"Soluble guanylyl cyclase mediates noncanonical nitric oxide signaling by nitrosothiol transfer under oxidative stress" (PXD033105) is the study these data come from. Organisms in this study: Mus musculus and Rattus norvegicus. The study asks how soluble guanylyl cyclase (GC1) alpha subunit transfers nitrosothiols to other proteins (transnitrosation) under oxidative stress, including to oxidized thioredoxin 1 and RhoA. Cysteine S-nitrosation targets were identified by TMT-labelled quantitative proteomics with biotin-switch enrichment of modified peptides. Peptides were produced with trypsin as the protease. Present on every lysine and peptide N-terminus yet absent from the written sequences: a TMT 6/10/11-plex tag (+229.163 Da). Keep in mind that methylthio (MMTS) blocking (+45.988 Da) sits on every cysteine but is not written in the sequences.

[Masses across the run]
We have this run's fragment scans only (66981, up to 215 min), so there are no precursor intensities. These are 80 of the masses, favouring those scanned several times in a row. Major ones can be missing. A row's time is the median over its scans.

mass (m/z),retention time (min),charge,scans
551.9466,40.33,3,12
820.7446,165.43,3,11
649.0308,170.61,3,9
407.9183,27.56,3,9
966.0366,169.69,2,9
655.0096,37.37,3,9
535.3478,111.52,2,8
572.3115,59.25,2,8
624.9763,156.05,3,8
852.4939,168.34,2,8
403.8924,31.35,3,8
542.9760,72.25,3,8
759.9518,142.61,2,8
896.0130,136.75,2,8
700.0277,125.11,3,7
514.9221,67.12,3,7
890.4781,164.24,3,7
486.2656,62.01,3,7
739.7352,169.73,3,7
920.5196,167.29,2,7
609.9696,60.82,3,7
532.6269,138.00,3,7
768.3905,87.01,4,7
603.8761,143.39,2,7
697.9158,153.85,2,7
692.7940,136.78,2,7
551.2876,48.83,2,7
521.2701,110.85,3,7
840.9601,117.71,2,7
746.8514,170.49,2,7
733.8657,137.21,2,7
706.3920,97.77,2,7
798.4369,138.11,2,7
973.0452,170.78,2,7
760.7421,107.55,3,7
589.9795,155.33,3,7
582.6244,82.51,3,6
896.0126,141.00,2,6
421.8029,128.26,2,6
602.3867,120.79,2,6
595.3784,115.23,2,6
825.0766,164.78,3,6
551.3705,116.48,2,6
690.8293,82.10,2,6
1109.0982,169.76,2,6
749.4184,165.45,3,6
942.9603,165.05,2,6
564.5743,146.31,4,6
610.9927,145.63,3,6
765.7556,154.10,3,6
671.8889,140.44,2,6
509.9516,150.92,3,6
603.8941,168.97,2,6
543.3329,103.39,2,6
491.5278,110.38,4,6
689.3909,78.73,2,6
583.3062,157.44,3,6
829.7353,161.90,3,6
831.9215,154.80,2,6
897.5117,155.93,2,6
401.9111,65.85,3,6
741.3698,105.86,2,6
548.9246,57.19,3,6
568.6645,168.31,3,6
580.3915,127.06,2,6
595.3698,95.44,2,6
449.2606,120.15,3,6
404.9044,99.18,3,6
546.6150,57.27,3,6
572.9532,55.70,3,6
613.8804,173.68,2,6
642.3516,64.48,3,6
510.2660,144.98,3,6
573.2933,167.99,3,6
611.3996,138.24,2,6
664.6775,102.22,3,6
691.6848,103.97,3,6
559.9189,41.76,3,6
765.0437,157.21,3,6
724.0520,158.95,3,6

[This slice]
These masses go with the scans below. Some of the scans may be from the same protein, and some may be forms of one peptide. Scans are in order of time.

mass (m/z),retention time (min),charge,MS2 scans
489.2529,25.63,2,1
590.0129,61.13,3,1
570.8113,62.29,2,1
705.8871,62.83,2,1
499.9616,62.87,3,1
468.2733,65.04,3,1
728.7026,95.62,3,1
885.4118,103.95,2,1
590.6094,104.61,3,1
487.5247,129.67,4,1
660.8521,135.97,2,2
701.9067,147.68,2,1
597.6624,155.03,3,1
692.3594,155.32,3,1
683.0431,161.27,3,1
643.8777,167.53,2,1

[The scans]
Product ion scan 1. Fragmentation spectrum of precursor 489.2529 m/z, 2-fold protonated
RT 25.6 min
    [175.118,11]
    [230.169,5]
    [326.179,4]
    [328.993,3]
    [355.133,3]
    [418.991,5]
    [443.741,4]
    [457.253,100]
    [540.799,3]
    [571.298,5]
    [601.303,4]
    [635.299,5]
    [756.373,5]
Candidate: M(+15.99)GSNPAR, 98%
Source protein: Elongation factor G, mitochondrial (Gfm1, Q07803, Rattus norvegicus)
Labelled peaks:
y(1)	175.118
intact tag	230.169
y(3)-NH3	326.179
y(4)	457.253
y(6)	601.303
b(4)	635.299

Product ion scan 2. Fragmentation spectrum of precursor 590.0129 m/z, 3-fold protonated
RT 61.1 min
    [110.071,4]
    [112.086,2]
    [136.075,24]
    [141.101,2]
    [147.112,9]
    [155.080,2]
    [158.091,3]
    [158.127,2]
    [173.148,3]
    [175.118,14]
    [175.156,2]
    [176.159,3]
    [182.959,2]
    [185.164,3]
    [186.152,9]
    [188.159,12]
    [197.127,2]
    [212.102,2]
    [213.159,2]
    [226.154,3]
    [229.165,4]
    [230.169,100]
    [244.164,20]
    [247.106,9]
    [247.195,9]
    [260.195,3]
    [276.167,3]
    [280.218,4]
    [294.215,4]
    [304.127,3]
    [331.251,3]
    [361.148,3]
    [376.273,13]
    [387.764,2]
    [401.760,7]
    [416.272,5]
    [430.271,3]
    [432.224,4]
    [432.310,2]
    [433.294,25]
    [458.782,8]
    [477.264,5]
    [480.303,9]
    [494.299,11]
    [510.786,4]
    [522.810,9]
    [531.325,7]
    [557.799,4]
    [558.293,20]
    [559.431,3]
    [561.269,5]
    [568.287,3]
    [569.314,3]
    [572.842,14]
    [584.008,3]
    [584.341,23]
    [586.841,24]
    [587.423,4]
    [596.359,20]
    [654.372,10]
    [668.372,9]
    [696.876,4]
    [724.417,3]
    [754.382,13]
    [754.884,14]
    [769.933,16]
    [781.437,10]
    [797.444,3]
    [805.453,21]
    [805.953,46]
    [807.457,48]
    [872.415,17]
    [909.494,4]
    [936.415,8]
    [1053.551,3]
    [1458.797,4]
Candidate: KQSGGAGQYGK, 99%
Source protein: Elongation factor G, mitochondrial (Gfm1, Q07803, Rattus norvegicus)
Labelled peaks:
immonium Y	136.075
intact tag	230.169
b(1)++	294.215
y(1)	376.273
b(3)++	401.760
y(2)-NH3	416.272
b(4)++	430.271
y(2)	433.294
b(5)++	458.782
b(6)++	494.299
b(7)++	522.810
a(1)	559.431
precursor-H2O+++	584.008
precursor-NH3+++	584.341
b(8)++	586.841
b(1)	587.423
y(3)	596.359
b(9)++	668.372
b(10)++	696.876
y(4)	724.417
y(5)	781.437
y(7)	909.494
y(9)	1053.551

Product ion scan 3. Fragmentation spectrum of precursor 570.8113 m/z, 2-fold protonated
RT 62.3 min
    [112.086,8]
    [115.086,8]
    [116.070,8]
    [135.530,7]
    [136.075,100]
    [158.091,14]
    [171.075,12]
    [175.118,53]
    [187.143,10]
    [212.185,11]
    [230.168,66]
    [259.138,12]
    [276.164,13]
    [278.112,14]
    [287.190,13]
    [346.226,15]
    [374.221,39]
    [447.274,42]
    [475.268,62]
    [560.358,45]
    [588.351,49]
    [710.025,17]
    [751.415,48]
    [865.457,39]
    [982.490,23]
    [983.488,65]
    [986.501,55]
Candidate: GSTIYNTR, 99%
Source protein: Elongation factor G, mitochondrial (Gfm1, Q07803, Rattus norvegicus)
Labelled peaks:
immonium R-NH3	112.086
immonium Y	136.075
y(1)-NH3	158.091
y(1)	175.118
intact tag	230.168
y(2)-NH3	259.138
y(2)	276.164
int YN	278.112
b(1)	287.190
a(2)	346.226
b(2)	374.221
a(3)	447.274
b(3)	475.268
a(4)	560.358
b(4)	588.351
b(5)	751.415
b(6)	865.457

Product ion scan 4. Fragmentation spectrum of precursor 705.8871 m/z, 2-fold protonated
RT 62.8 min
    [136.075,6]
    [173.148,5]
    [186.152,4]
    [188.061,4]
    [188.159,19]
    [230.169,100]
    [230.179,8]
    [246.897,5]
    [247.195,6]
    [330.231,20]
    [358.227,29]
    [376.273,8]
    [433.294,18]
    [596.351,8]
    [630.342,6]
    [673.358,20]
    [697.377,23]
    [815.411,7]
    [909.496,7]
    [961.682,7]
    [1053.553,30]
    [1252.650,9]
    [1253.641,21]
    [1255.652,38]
Against scan 2, this peptide measures about 357.26 Da lighter. Recurring here: scan 2's y(1), y(2), y(3), y(7) and y(9).
Candidate: QSGGAGQYGK, 99%
Source protein: Elongation factor G, mitochondrial (Gfm1, Q07803, Rattus norvegicus)
Labelled peaks:
immonium Y	136.075
intact tag	230.169
a(1)	330.231
b(1)	358.227
y(1)	376.273
y(2)	433.294
y(3)	596.351
b(5)	630.342
precursor-NH3++	697.377
b(7)	815.411
y(7)	909.496
y(9)	1053.553

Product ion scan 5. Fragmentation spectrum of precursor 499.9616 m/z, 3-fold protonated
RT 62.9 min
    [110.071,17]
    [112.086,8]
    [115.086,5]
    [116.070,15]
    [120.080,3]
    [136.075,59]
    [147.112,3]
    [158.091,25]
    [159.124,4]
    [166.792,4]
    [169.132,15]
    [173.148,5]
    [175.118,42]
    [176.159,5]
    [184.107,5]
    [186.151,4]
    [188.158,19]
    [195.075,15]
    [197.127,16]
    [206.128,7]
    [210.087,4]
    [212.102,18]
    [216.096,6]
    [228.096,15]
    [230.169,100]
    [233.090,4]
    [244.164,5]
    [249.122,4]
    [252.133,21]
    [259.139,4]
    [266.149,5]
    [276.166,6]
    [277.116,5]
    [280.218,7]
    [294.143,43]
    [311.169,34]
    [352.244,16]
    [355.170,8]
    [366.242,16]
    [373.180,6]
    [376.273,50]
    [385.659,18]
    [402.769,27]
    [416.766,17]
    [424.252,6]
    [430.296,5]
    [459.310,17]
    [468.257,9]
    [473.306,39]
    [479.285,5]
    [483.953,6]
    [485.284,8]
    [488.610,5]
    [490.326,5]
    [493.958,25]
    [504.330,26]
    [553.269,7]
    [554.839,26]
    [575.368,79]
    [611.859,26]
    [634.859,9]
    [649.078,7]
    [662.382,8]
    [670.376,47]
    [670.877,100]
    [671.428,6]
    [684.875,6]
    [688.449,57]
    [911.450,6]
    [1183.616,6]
Candidate: KGSTIYNTR, 99%
Source protein: Elongation factor G, mitochondrial (Gfm1, Q07803, Rattus norvegicus)
Labelled peaks:
immonium R-NH3	112.086
immonium Y	136.075
y(1)-NH3	158.091
y(1)	175.118
intact tag	230.169
y(2)-NH3	259.139
y(2)	276.166
b(3)++	366.242
y(3)-NH3	373.180
b(4)++	416.766
b(5)++	473.306
precursor-H2O+++	493.958
y(4)	553.269
b(6)++	554.839
b(7)++	611.859
b(8)++	662.382
y(8)	911.450

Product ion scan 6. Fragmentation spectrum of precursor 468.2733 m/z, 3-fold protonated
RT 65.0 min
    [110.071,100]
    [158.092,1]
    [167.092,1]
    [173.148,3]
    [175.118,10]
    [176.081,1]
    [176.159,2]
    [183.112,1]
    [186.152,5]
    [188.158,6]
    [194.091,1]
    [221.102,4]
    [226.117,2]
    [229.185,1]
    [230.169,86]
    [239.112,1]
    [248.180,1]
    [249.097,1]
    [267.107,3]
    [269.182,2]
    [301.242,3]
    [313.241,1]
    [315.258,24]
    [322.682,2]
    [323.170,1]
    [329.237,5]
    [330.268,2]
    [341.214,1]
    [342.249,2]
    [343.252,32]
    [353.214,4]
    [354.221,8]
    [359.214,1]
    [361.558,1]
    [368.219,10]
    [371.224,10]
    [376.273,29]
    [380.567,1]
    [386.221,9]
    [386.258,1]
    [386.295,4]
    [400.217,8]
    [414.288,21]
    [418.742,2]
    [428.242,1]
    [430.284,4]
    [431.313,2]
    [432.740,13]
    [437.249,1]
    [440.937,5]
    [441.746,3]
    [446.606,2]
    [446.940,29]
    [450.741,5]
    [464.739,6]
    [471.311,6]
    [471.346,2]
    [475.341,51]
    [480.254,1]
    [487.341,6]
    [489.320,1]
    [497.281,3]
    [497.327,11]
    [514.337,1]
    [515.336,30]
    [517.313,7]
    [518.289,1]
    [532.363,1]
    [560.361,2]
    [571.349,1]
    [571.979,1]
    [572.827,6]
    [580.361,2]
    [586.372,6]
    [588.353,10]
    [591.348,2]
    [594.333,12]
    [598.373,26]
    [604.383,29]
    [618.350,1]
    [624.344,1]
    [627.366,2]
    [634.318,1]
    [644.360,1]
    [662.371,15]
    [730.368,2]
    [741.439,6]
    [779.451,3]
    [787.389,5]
Candidate: IATM(+15.99)HEVK, 99%
Source protein: Elongation factor G, mitochondrial (Gfm1, Q07803, Rattus norvegicus)
Labelled peaks:
immonium H	110.071
intact tag	230.169
int HE-CO	239.112
int HE-H2O	249.097
int HE	267.107
a(1)	315.258
b(1)	343.252
y(4)++	371.224
y(1)	376.273
a(2)	386.295
b(5)++	400.217
b(2)	414.288
precursor-CH4SO+++	446.940
b(6)++	464.739
y(2)	475.341
a(3)	487.341
b(3)-H2O	497.327
b(3)	515.336
y(3)-H2O	586.372
b(4)-CH4SO	598.373
y(3)	604.383
b(4)-H2O	644.360
b(4)	662.371
y(4)	741.439
Likely also present: VTSAHKGPDETLR (4+), giving y(1) 175.118, b(2) 430.284, b(3) 517.313, y(4) 518.289, b(4) 588.353, y(6) 730.368, y(7) 787.389

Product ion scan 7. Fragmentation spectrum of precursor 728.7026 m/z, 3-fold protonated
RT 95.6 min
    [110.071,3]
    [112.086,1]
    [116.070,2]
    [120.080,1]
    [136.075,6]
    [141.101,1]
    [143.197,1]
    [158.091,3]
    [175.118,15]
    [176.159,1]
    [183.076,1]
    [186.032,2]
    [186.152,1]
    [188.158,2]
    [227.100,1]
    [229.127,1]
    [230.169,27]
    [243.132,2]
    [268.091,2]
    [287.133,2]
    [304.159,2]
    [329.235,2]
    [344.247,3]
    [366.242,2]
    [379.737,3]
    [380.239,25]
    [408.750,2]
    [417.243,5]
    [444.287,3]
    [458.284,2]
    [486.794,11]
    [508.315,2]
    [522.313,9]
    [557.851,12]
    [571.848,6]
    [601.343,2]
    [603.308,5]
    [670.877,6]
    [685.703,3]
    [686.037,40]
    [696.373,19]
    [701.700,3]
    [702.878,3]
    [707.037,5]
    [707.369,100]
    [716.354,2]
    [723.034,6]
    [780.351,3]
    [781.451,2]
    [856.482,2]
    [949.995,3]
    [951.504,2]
Candidate: GKDGVGAVM(+15.99)DSM(+15.99)ELER, 99%
Source protein: Elongation factor G, mitochondrial (Gfm1, Q07803, Rattus norvegicus)
Labelled peaks:
immonium R-NH3	112.086
y(1)-NH3	158.091
y(1)	175.118
intact tag	230.169
y(2)-NH3	287.133
y(2)	304.159
b(3)++	380.239
b(4)++	408.750
y(3)	417.243
b(5)++	458.284
b(6)++	486.794
b(7)++	522.313
b(8)++	571.848
b(10)++	702.878
precursor-CH4SO+++	707.369
y(6)-CH4SO	716.354
y(6)	780.351

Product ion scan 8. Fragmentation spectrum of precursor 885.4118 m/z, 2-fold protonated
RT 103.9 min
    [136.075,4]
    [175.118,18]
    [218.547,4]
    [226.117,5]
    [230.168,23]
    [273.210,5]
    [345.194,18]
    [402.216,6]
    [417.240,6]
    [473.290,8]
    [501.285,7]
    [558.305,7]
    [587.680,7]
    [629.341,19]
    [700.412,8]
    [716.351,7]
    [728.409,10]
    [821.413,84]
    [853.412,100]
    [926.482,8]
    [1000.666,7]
Candidate: DGVGAVM(+15.99)DSM(+15.99)ELER, 99%
Source protein: Elongation factor G, mitochondrial (Gfm1, Q07803, Rattus norvegicus)
Labelled peaks:
y(1)	175.118
intact tag	230.168
b(1)	345.194
b(2)	402.216
y(3)	417.240
a(3)	473.290
b(3)	501.285
b(4)	558.305
b(5)	629.341
a(6)	700.412
y(6)-CH4SO	716.351
b(6)	728.409
precursor-CH4SO++	853.412

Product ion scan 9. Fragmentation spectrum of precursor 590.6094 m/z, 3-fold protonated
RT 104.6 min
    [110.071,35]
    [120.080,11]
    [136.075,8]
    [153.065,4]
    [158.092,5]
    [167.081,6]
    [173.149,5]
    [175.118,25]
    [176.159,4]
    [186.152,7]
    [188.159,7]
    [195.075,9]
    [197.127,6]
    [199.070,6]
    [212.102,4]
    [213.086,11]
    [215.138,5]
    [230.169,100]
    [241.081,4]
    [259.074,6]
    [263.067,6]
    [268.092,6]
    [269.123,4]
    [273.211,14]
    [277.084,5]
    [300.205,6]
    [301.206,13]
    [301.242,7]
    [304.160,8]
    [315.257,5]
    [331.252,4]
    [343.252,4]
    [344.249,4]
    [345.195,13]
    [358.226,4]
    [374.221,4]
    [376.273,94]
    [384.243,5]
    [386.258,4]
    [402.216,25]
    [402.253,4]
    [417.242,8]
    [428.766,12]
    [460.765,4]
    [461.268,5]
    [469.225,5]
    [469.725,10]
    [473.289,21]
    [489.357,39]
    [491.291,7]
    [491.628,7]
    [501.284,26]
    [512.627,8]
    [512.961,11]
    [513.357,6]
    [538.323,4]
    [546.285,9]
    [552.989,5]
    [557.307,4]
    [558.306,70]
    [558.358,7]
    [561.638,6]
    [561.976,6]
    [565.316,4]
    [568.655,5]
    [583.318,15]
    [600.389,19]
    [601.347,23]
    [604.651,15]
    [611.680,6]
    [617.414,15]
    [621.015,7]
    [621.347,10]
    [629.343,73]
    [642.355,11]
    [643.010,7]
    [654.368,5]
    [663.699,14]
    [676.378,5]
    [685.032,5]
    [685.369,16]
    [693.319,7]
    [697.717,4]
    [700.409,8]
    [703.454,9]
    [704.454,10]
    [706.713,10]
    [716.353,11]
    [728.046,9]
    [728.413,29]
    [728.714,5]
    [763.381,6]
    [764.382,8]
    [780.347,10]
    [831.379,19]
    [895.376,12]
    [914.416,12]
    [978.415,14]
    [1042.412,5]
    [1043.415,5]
Same neutral mass as scan 8, in a different charge state. Shared peaks include scan 8's b(1), b(2), b(3), b(4), b(5), b(6), y(1) and y(3).
Candidate: DGVGAVM(+15.99)DSM(+15.99)ELER, 99%
Source protein: Elongation factor G, mitochondrial (Gfm1, Q07803, Rattus norvegicus)
Labelled peaks:
y(1)-NH3	158.092
y(1)	175.118
intact tag	230.169
y(2)	304.160
b(1)	345.195
a(2)	374.221
b(2)	402.216
y(3)	417.242
a(3)	473.289
b(3)	501.284
y(4)	546.285
b(4)	558.306
a(5)	601.347
b(5)	629.343
y(5)	693.319
y(6)-CH4SO	716.353
b(6)	728.413
y(6)	780.347
y(7)-CH4SO	831.379
y(7)	895.376
y(8)-CH4SO	978.415
y(8)	1042.412
y(8) isotope	1043.415

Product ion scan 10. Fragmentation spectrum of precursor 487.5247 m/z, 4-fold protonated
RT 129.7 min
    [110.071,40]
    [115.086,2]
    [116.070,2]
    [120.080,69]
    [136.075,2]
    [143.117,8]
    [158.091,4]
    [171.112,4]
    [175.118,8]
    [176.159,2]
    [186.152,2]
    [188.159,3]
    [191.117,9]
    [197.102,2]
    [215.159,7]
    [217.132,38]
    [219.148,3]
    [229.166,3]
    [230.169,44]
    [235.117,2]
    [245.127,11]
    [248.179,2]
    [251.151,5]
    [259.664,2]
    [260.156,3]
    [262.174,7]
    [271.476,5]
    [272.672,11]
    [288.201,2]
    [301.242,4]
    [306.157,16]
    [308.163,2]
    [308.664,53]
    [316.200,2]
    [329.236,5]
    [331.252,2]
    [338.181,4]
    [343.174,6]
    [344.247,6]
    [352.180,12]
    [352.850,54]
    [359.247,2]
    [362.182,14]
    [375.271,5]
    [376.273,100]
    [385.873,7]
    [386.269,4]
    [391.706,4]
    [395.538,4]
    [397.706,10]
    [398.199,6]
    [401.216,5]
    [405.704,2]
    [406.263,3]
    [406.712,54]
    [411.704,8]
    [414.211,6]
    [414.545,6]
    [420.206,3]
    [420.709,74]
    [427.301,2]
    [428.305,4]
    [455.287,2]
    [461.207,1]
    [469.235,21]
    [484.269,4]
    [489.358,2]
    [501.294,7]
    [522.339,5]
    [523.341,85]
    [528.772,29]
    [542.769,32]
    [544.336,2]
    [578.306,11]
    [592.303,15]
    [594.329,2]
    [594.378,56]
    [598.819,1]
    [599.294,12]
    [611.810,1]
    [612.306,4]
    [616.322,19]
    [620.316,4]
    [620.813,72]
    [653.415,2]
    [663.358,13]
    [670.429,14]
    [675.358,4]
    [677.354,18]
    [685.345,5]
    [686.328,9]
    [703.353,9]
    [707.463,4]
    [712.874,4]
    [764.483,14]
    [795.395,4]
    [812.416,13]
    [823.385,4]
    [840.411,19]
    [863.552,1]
Candidate: RDDSHPFVGLAFK, 99%
Source protein: Elongation factor G, mitochondrial (Gfm1, Q07803, Rattus norvegicus)
Labelled peaks:
immonium H	110.071
immonium F	120.080
int GL-CO	143.117
int GL	171.112
int PF-CO	217.132
intact tag	230.169
int HP	235.117
int PF	245.127
b(2)++	251.151
y(2)++	262.174
b(3)++	308.664
b(4)-H2O++	343.174
b(4)++	352.180
y(1)-NH3	359.247
b(7)+++	362.182
y(1)	376.273
b(1)	386.269
int PFVG	401.216
b(5)-H2O++	411.704
b(9)+++	414.211
b(9)+++ isotope	414.545
b(5)++	420.709
b(6)++	469.235
b(2)-NH3	484.269
b(2)	501.294
y(2)	523.341
b(7)++	542.769
b(8)++	592.303
y(3)	594.378
b(3)-NH3	599.294
b(9)-H2O++	611.810
b(9)-NH3++	612.306
b(3)	616.322
b(9)++	620.813
a(4)	675.358
b(10)++	677.354
b(4)-H2O	685.345
b(4)-NH3	686.328
b(4)	703.353
y(4)	707.463
b(11)++	712.874
y(5)	764.483
a(5)	812.416
b(5)-NH3	823.385
b(5)	840.411
y(6)	863.552

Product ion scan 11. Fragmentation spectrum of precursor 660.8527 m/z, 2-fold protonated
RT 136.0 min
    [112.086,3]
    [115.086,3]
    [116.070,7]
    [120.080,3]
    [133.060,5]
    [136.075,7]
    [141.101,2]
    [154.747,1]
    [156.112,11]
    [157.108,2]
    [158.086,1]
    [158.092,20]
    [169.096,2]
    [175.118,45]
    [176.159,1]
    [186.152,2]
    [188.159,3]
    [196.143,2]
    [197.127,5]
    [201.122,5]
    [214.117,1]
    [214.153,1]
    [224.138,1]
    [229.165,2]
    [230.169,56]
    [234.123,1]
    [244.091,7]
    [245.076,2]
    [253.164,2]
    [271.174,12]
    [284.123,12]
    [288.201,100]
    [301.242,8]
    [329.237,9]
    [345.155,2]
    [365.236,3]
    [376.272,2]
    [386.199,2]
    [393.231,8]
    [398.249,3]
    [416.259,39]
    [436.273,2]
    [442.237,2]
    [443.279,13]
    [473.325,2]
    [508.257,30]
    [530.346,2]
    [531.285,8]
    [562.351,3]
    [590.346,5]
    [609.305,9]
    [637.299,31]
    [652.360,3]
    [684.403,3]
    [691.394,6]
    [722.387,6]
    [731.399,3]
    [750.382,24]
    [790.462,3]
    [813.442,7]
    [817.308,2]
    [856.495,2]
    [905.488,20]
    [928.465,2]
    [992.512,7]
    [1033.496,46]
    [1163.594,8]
Candidate: YDEIPADLR, 99%
Source protein: Elongation factor G, mitochondrial (Gfm1, Q07803, Rattus norvegicus)
Labelled peaks:
immonium R-NH3	112.086
immonium Y	136.075
int PA-CO	141.101
y(1)-H2O	157.108
y(1)-NH3	158.092
int PA	169.096
y(1)	175.118
intact tag	230.169
int DE	245.076
y(2)-NH3	271.174
int PAD	284.123
y(2)	288.201
a(1)	365.236
y(3)-NH3	386.199
b(1)	393.231
b(2)	508.257
a(3)	609.305
b(3)	637.299
y(6)	684.403
a(4)	722.387
b(4)	750.382
y(7)	813.442
y(8)	928.465
b(7)	1033.496

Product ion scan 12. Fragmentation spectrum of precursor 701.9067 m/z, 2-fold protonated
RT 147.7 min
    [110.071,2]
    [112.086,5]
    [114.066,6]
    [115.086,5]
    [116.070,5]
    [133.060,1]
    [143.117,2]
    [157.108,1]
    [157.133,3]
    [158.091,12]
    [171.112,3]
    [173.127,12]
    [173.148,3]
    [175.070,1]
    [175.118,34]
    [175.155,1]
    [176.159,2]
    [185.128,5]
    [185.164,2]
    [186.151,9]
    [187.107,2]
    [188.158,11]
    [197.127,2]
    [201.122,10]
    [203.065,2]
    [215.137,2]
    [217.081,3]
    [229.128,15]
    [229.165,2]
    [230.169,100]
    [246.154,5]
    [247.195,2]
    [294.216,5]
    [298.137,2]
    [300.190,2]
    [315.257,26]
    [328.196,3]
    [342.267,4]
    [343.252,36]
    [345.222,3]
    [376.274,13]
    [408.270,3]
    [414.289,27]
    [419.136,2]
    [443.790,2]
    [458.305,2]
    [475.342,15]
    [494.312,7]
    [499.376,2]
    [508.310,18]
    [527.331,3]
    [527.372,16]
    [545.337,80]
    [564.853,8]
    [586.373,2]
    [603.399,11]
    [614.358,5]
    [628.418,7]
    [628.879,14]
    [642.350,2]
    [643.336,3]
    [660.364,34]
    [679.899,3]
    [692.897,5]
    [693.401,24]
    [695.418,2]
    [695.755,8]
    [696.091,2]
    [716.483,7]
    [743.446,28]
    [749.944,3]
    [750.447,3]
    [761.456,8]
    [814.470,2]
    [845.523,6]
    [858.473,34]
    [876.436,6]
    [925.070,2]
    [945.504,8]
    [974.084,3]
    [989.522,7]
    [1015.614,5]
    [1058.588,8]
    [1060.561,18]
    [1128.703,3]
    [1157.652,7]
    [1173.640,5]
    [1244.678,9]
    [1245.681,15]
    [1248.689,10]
Same neutral mass as scan 6, in a different charge state, but 83 min later. Shared peaks include scan 6's b(1), b(2), y(1) and y(2).
Candidate: IATM(+15.99)HEVK, 90%
Source protein: Elongation factor G, mitochondrial (Gfm1, Q07803, Rattus norvegicus)
Labelled peaks:
immonium H	110.071
intact tag	230.169
a(1)	315.257
b(1)	343.252
y(1)	376.274
b(2)	414.289
y(2)	475.342
y(3)-H2O	586.373
precursor-H2O++	692.897
y(6)	989.522
y(7)	1060.561

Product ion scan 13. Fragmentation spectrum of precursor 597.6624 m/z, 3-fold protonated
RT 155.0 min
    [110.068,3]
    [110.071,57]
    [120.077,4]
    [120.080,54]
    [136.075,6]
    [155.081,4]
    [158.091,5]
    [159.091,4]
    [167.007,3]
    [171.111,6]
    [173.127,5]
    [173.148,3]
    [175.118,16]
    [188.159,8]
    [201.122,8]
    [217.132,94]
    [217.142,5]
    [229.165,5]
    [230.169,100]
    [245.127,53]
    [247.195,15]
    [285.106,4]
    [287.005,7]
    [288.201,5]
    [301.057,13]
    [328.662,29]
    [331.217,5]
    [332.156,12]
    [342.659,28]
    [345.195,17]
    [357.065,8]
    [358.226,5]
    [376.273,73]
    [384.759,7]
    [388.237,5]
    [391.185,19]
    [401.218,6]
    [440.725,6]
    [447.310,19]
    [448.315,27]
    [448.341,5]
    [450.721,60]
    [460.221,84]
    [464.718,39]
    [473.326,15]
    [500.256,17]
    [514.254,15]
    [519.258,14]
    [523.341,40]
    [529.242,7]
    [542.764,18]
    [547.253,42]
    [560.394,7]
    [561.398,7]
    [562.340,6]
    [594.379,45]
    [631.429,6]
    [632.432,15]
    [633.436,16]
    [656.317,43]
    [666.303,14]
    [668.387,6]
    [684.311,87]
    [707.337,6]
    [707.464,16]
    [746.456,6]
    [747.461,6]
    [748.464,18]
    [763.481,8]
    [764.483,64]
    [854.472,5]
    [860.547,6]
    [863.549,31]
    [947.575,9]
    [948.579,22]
Compared with scan 10, the neutral mass is about 156.10 Da lighter. Recurring here: scan 10's y(1), y(2), y(3), y(4), y(5) and y(6). Shifted by that mass, divided by the ion's charge: that scan's b(2) to 345.195 (b(1) here), b(3) to 460.221 (b(2) here), b(4) to 547.253 (b(3) here), b(5) to 684.311 (b(4) here), b(5)++ to 342.659 (b(4)++ here).
Candidate: DDSHPFVGLAFK, 99%
Source protein: Elongation factor G, mitochondrial (Gfm1, Q07803, Rattus norvegicus)
Labelled peaks:
immonium H	110.071
immonium F	120.080
int GL	171.111
int PF-CO	217.132
intact tag	230.169
int PF	245.127
b(4)++	342.659
b(1)	345.195
y(1)	376.273
b(5)++	391.185
int PFVG	401.218
b(2)	460.221
b(6)++	464.718
b(7)++	514.254
a(3)	519.258
y(2)	523.341
b(3)-H2O	529.242
b(8)++	542.764
b(3)	547.253
y(3)	594.379
a(4)	656.317
b(4)-H2O	666.303
b(4)	684.311
y(4)	707.464
y(5)-NH3	747.461
y(5)	764.483
y(6)	863.549

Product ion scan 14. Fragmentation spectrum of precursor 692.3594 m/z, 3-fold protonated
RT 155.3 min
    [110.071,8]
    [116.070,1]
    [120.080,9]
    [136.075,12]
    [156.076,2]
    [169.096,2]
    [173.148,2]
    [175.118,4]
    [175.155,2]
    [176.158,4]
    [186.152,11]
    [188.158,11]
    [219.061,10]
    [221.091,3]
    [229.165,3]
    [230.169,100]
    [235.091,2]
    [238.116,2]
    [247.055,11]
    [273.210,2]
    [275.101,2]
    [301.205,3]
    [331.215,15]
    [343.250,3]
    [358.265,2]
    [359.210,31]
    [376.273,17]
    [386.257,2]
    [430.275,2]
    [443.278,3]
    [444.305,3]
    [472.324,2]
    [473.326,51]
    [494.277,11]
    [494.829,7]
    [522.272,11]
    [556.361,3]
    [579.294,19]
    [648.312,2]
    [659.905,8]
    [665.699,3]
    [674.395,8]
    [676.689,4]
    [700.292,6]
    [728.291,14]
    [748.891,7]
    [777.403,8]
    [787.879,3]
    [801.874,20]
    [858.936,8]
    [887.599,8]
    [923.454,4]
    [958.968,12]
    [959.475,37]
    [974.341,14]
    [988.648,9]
Candidate: EYGCPCITGKPK, 99%
Source protein: Elongation factor G, mitochondrial (Gfm1, Q07803, Rattus norvegicus)
Labelled peaks:
immonium Y	136.075
int CP-CO	219.061
int YG	221.091
intact tag	230.169
int CP	247.055
a(1)	331.215
y(1)-H2O	358.265
b(1)	359.210
y(1)	376.273
y(4)++	444.305
y(2)	473.326
a(2)	494.277
y(5)++	494.829
b(2)	522.272
b(3)	579.294
y(8)++	674.395
a(4)	700.292
b(4)	728.291
y(9)++	748.891
y(10)++	777.403
b(10)++	801.874
y(11)++	858.936
y(4)	887.599
b(6)	974.341
y(5)	988.648

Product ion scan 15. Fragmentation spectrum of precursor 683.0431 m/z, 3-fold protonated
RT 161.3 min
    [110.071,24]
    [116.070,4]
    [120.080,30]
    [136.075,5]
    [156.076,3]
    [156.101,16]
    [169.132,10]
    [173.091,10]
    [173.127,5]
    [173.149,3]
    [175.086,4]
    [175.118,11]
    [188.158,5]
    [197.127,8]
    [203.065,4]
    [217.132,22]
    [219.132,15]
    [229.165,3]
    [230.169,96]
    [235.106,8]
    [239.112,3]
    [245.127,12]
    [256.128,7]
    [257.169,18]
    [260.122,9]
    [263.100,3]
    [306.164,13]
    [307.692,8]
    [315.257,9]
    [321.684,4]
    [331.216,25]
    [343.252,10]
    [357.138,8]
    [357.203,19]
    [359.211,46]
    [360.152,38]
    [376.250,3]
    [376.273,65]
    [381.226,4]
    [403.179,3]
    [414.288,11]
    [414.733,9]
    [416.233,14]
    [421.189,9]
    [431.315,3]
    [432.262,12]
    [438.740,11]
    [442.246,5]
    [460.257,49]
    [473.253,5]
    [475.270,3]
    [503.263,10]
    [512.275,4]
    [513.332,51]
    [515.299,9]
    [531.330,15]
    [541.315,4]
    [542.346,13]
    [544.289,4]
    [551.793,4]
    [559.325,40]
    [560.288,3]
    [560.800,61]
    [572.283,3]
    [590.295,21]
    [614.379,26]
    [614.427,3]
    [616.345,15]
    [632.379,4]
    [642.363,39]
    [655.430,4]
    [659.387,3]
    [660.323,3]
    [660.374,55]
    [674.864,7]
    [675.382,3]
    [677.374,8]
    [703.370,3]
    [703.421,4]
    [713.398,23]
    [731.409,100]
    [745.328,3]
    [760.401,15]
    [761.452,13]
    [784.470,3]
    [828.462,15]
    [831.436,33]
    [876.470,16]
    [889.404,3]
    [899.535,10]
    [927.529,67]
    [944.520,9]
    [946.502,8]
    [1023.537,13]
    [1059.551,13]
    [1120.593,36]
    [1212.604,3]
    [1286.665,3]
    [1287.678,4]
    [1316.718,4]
Candidate: ETVTAPVPFDFTHK, 99%
Source protein: Elongation factor G, mitochondrial (Gfm1, Q07803, Rattus norvegicus)
Labelled peaks:
immonium H	110.071
immonium F	120.080
int PV-CO	169.132
int TA	173.091
int PV	197.127
int PF-CO	217.132
intact tag	230.169
int FD-CO	235.106
int TH	239.112
int PF	245.127
y(2)++	257.169
int FD	263.100
y(3)++	307.692
a(1)	331.216
b(1)	359.211
int PFD	360.152
y(1)	376.273
y(4)++	381.226
a(2)	432.262
y(5)++	438.740
b(2)-H2O	442.246
b(2)	460.257
y(6)++	512.275
y(2)	513.332
a(3)	531.330
b(3)-H2O	541.315
y(7)-H2O++	551.793
b(3)	559.325
y(7)++	560.800
y(3)	614.379
a(4)	632.379
b(4)-H2O	642.363
b(4)	660.374
precursor-NH3+++	677.374
b(5)-H2O	713.398
b(5)	731.409
int PFDFTH	745.328
y(4)	761.452
b(6)	828.462
y(5)	876.470
a(7)	899.535
b(7)	927.529
y(6)	1023.537
y(7)	1120.593
b(10)	1286.665
b(10) isotope	1287.678
y(9)	1316.718

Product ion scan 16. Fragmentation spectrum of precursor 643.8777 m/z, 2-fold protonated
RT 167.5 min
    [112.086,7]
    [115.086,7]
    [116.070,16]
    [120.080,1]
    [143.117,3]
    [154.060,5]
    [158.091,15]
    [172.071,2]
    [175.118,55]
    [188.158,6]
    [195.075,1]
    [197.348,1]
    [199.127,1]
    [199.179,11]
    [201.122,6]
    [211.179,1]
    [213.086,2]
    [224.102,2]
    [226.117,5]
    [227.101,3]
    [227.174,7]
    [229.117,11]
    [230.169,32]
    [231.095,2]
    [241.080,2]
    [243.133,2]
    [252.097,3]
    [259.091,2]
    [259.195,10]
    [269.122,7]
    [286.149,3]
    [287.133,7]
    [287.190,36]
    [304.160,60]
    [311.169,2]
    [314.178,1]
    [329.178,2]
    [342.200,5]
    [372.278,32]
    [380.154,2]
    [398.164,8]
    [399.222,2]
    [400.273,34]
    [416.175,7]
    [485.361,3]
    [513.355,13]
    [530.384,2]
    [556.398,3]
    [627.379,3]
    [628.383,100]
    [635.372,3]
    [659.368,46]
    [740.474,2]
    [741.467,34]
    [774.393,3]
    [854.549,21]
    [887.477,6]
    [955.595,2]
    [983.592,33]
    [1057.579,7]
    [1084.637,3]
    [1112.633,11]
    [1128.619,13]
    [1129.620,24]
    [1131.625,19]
Candidate: GIIDLIEER, 99%
Source protein: Elongation factor G, mitochondrial (Gfm1, Q07803, Rattus norvegicus)
Labelled peaks:
immonium R-NH3	112.086
y(1)-NH3	158.091
y(1)	175.118
int II-CO	199.179
int ID-CO	201.122
int II	227.174
int ID	229.117
intact tag	230.169
int EE-CO	231.095
int EE-H2O	241.080
int IE	243.133
int EE	259.091
a(1)	259.195
y(2)-H2O	286.149
y(2)-NH3	287.133
b(1)	287.190
y(2)	304.160
int IID	342.200
a(2)	372.278
b(2)	400.273
y(3)-NH3	416.175
a(3)	485.361
b(3)	513.355
b(4)	628.383
y(5)	659.368
b(5)	741.467
y(6)	774.393
b(6)	854.549
y(7)	887.477
a(7)	955.595
b(7)	983.592
a(8)	1084.637
b(8)	1112.633

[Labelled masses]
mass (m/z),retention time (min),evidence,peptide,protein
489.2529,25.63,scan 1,M(+15.99)GSNPAR,Gfm1
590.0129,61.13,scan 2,KQSGGAGQYGK,Gfm1
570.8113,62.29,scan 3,GSTIYNTR,Gfm1
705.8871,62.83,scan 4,QSGGAGQYGK,Gfm1
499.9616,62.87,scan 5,KGSTIYNTR,Gfm1
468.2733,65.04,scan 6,IATM(+15.99)HEVK,Gfm1
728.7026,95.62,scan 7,GKDGVGAVM(+15.99)DSM(+15.99)ELER,Gfm1
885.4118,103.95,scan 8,DGVGAVM(+15.99)DSM(+15.99)ELER,Gfm1
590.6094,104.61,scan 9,DGVGAVM(+15.99)DSM(+15.99)ELER,Gfm1
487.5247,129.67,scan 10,RDDSHPFVGLAFK,Gfm1
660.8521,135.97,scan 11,YDEIPADLR,Gfm1
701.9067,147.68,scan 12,IATM(+15.99)HEVK,Gfm1
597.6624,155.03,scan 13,DDSHPFVGLAFK,Gfm1
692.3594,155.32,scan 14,EYGCPCITGKPK,Gfm1
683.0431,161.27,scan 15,ETVTAPVPFDFTHK,Gfm1
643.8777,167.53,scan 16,GIIDLIEER,Gfm1

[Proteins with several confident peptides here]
- Scans 1, 2, 3, 4, 5, 6, 7, 8, 9, 10, 11, 12, 13, 14, 15 and 16: 14 peptides of Elongation factor G, mitochondrial (Gfm1, Q07803, Rattus norvegicus). These scans cover residues 74-97, 180-186, 214-222, 236-244, 347-359, 380-388, 511-522 and 527-551 of its 751 residues.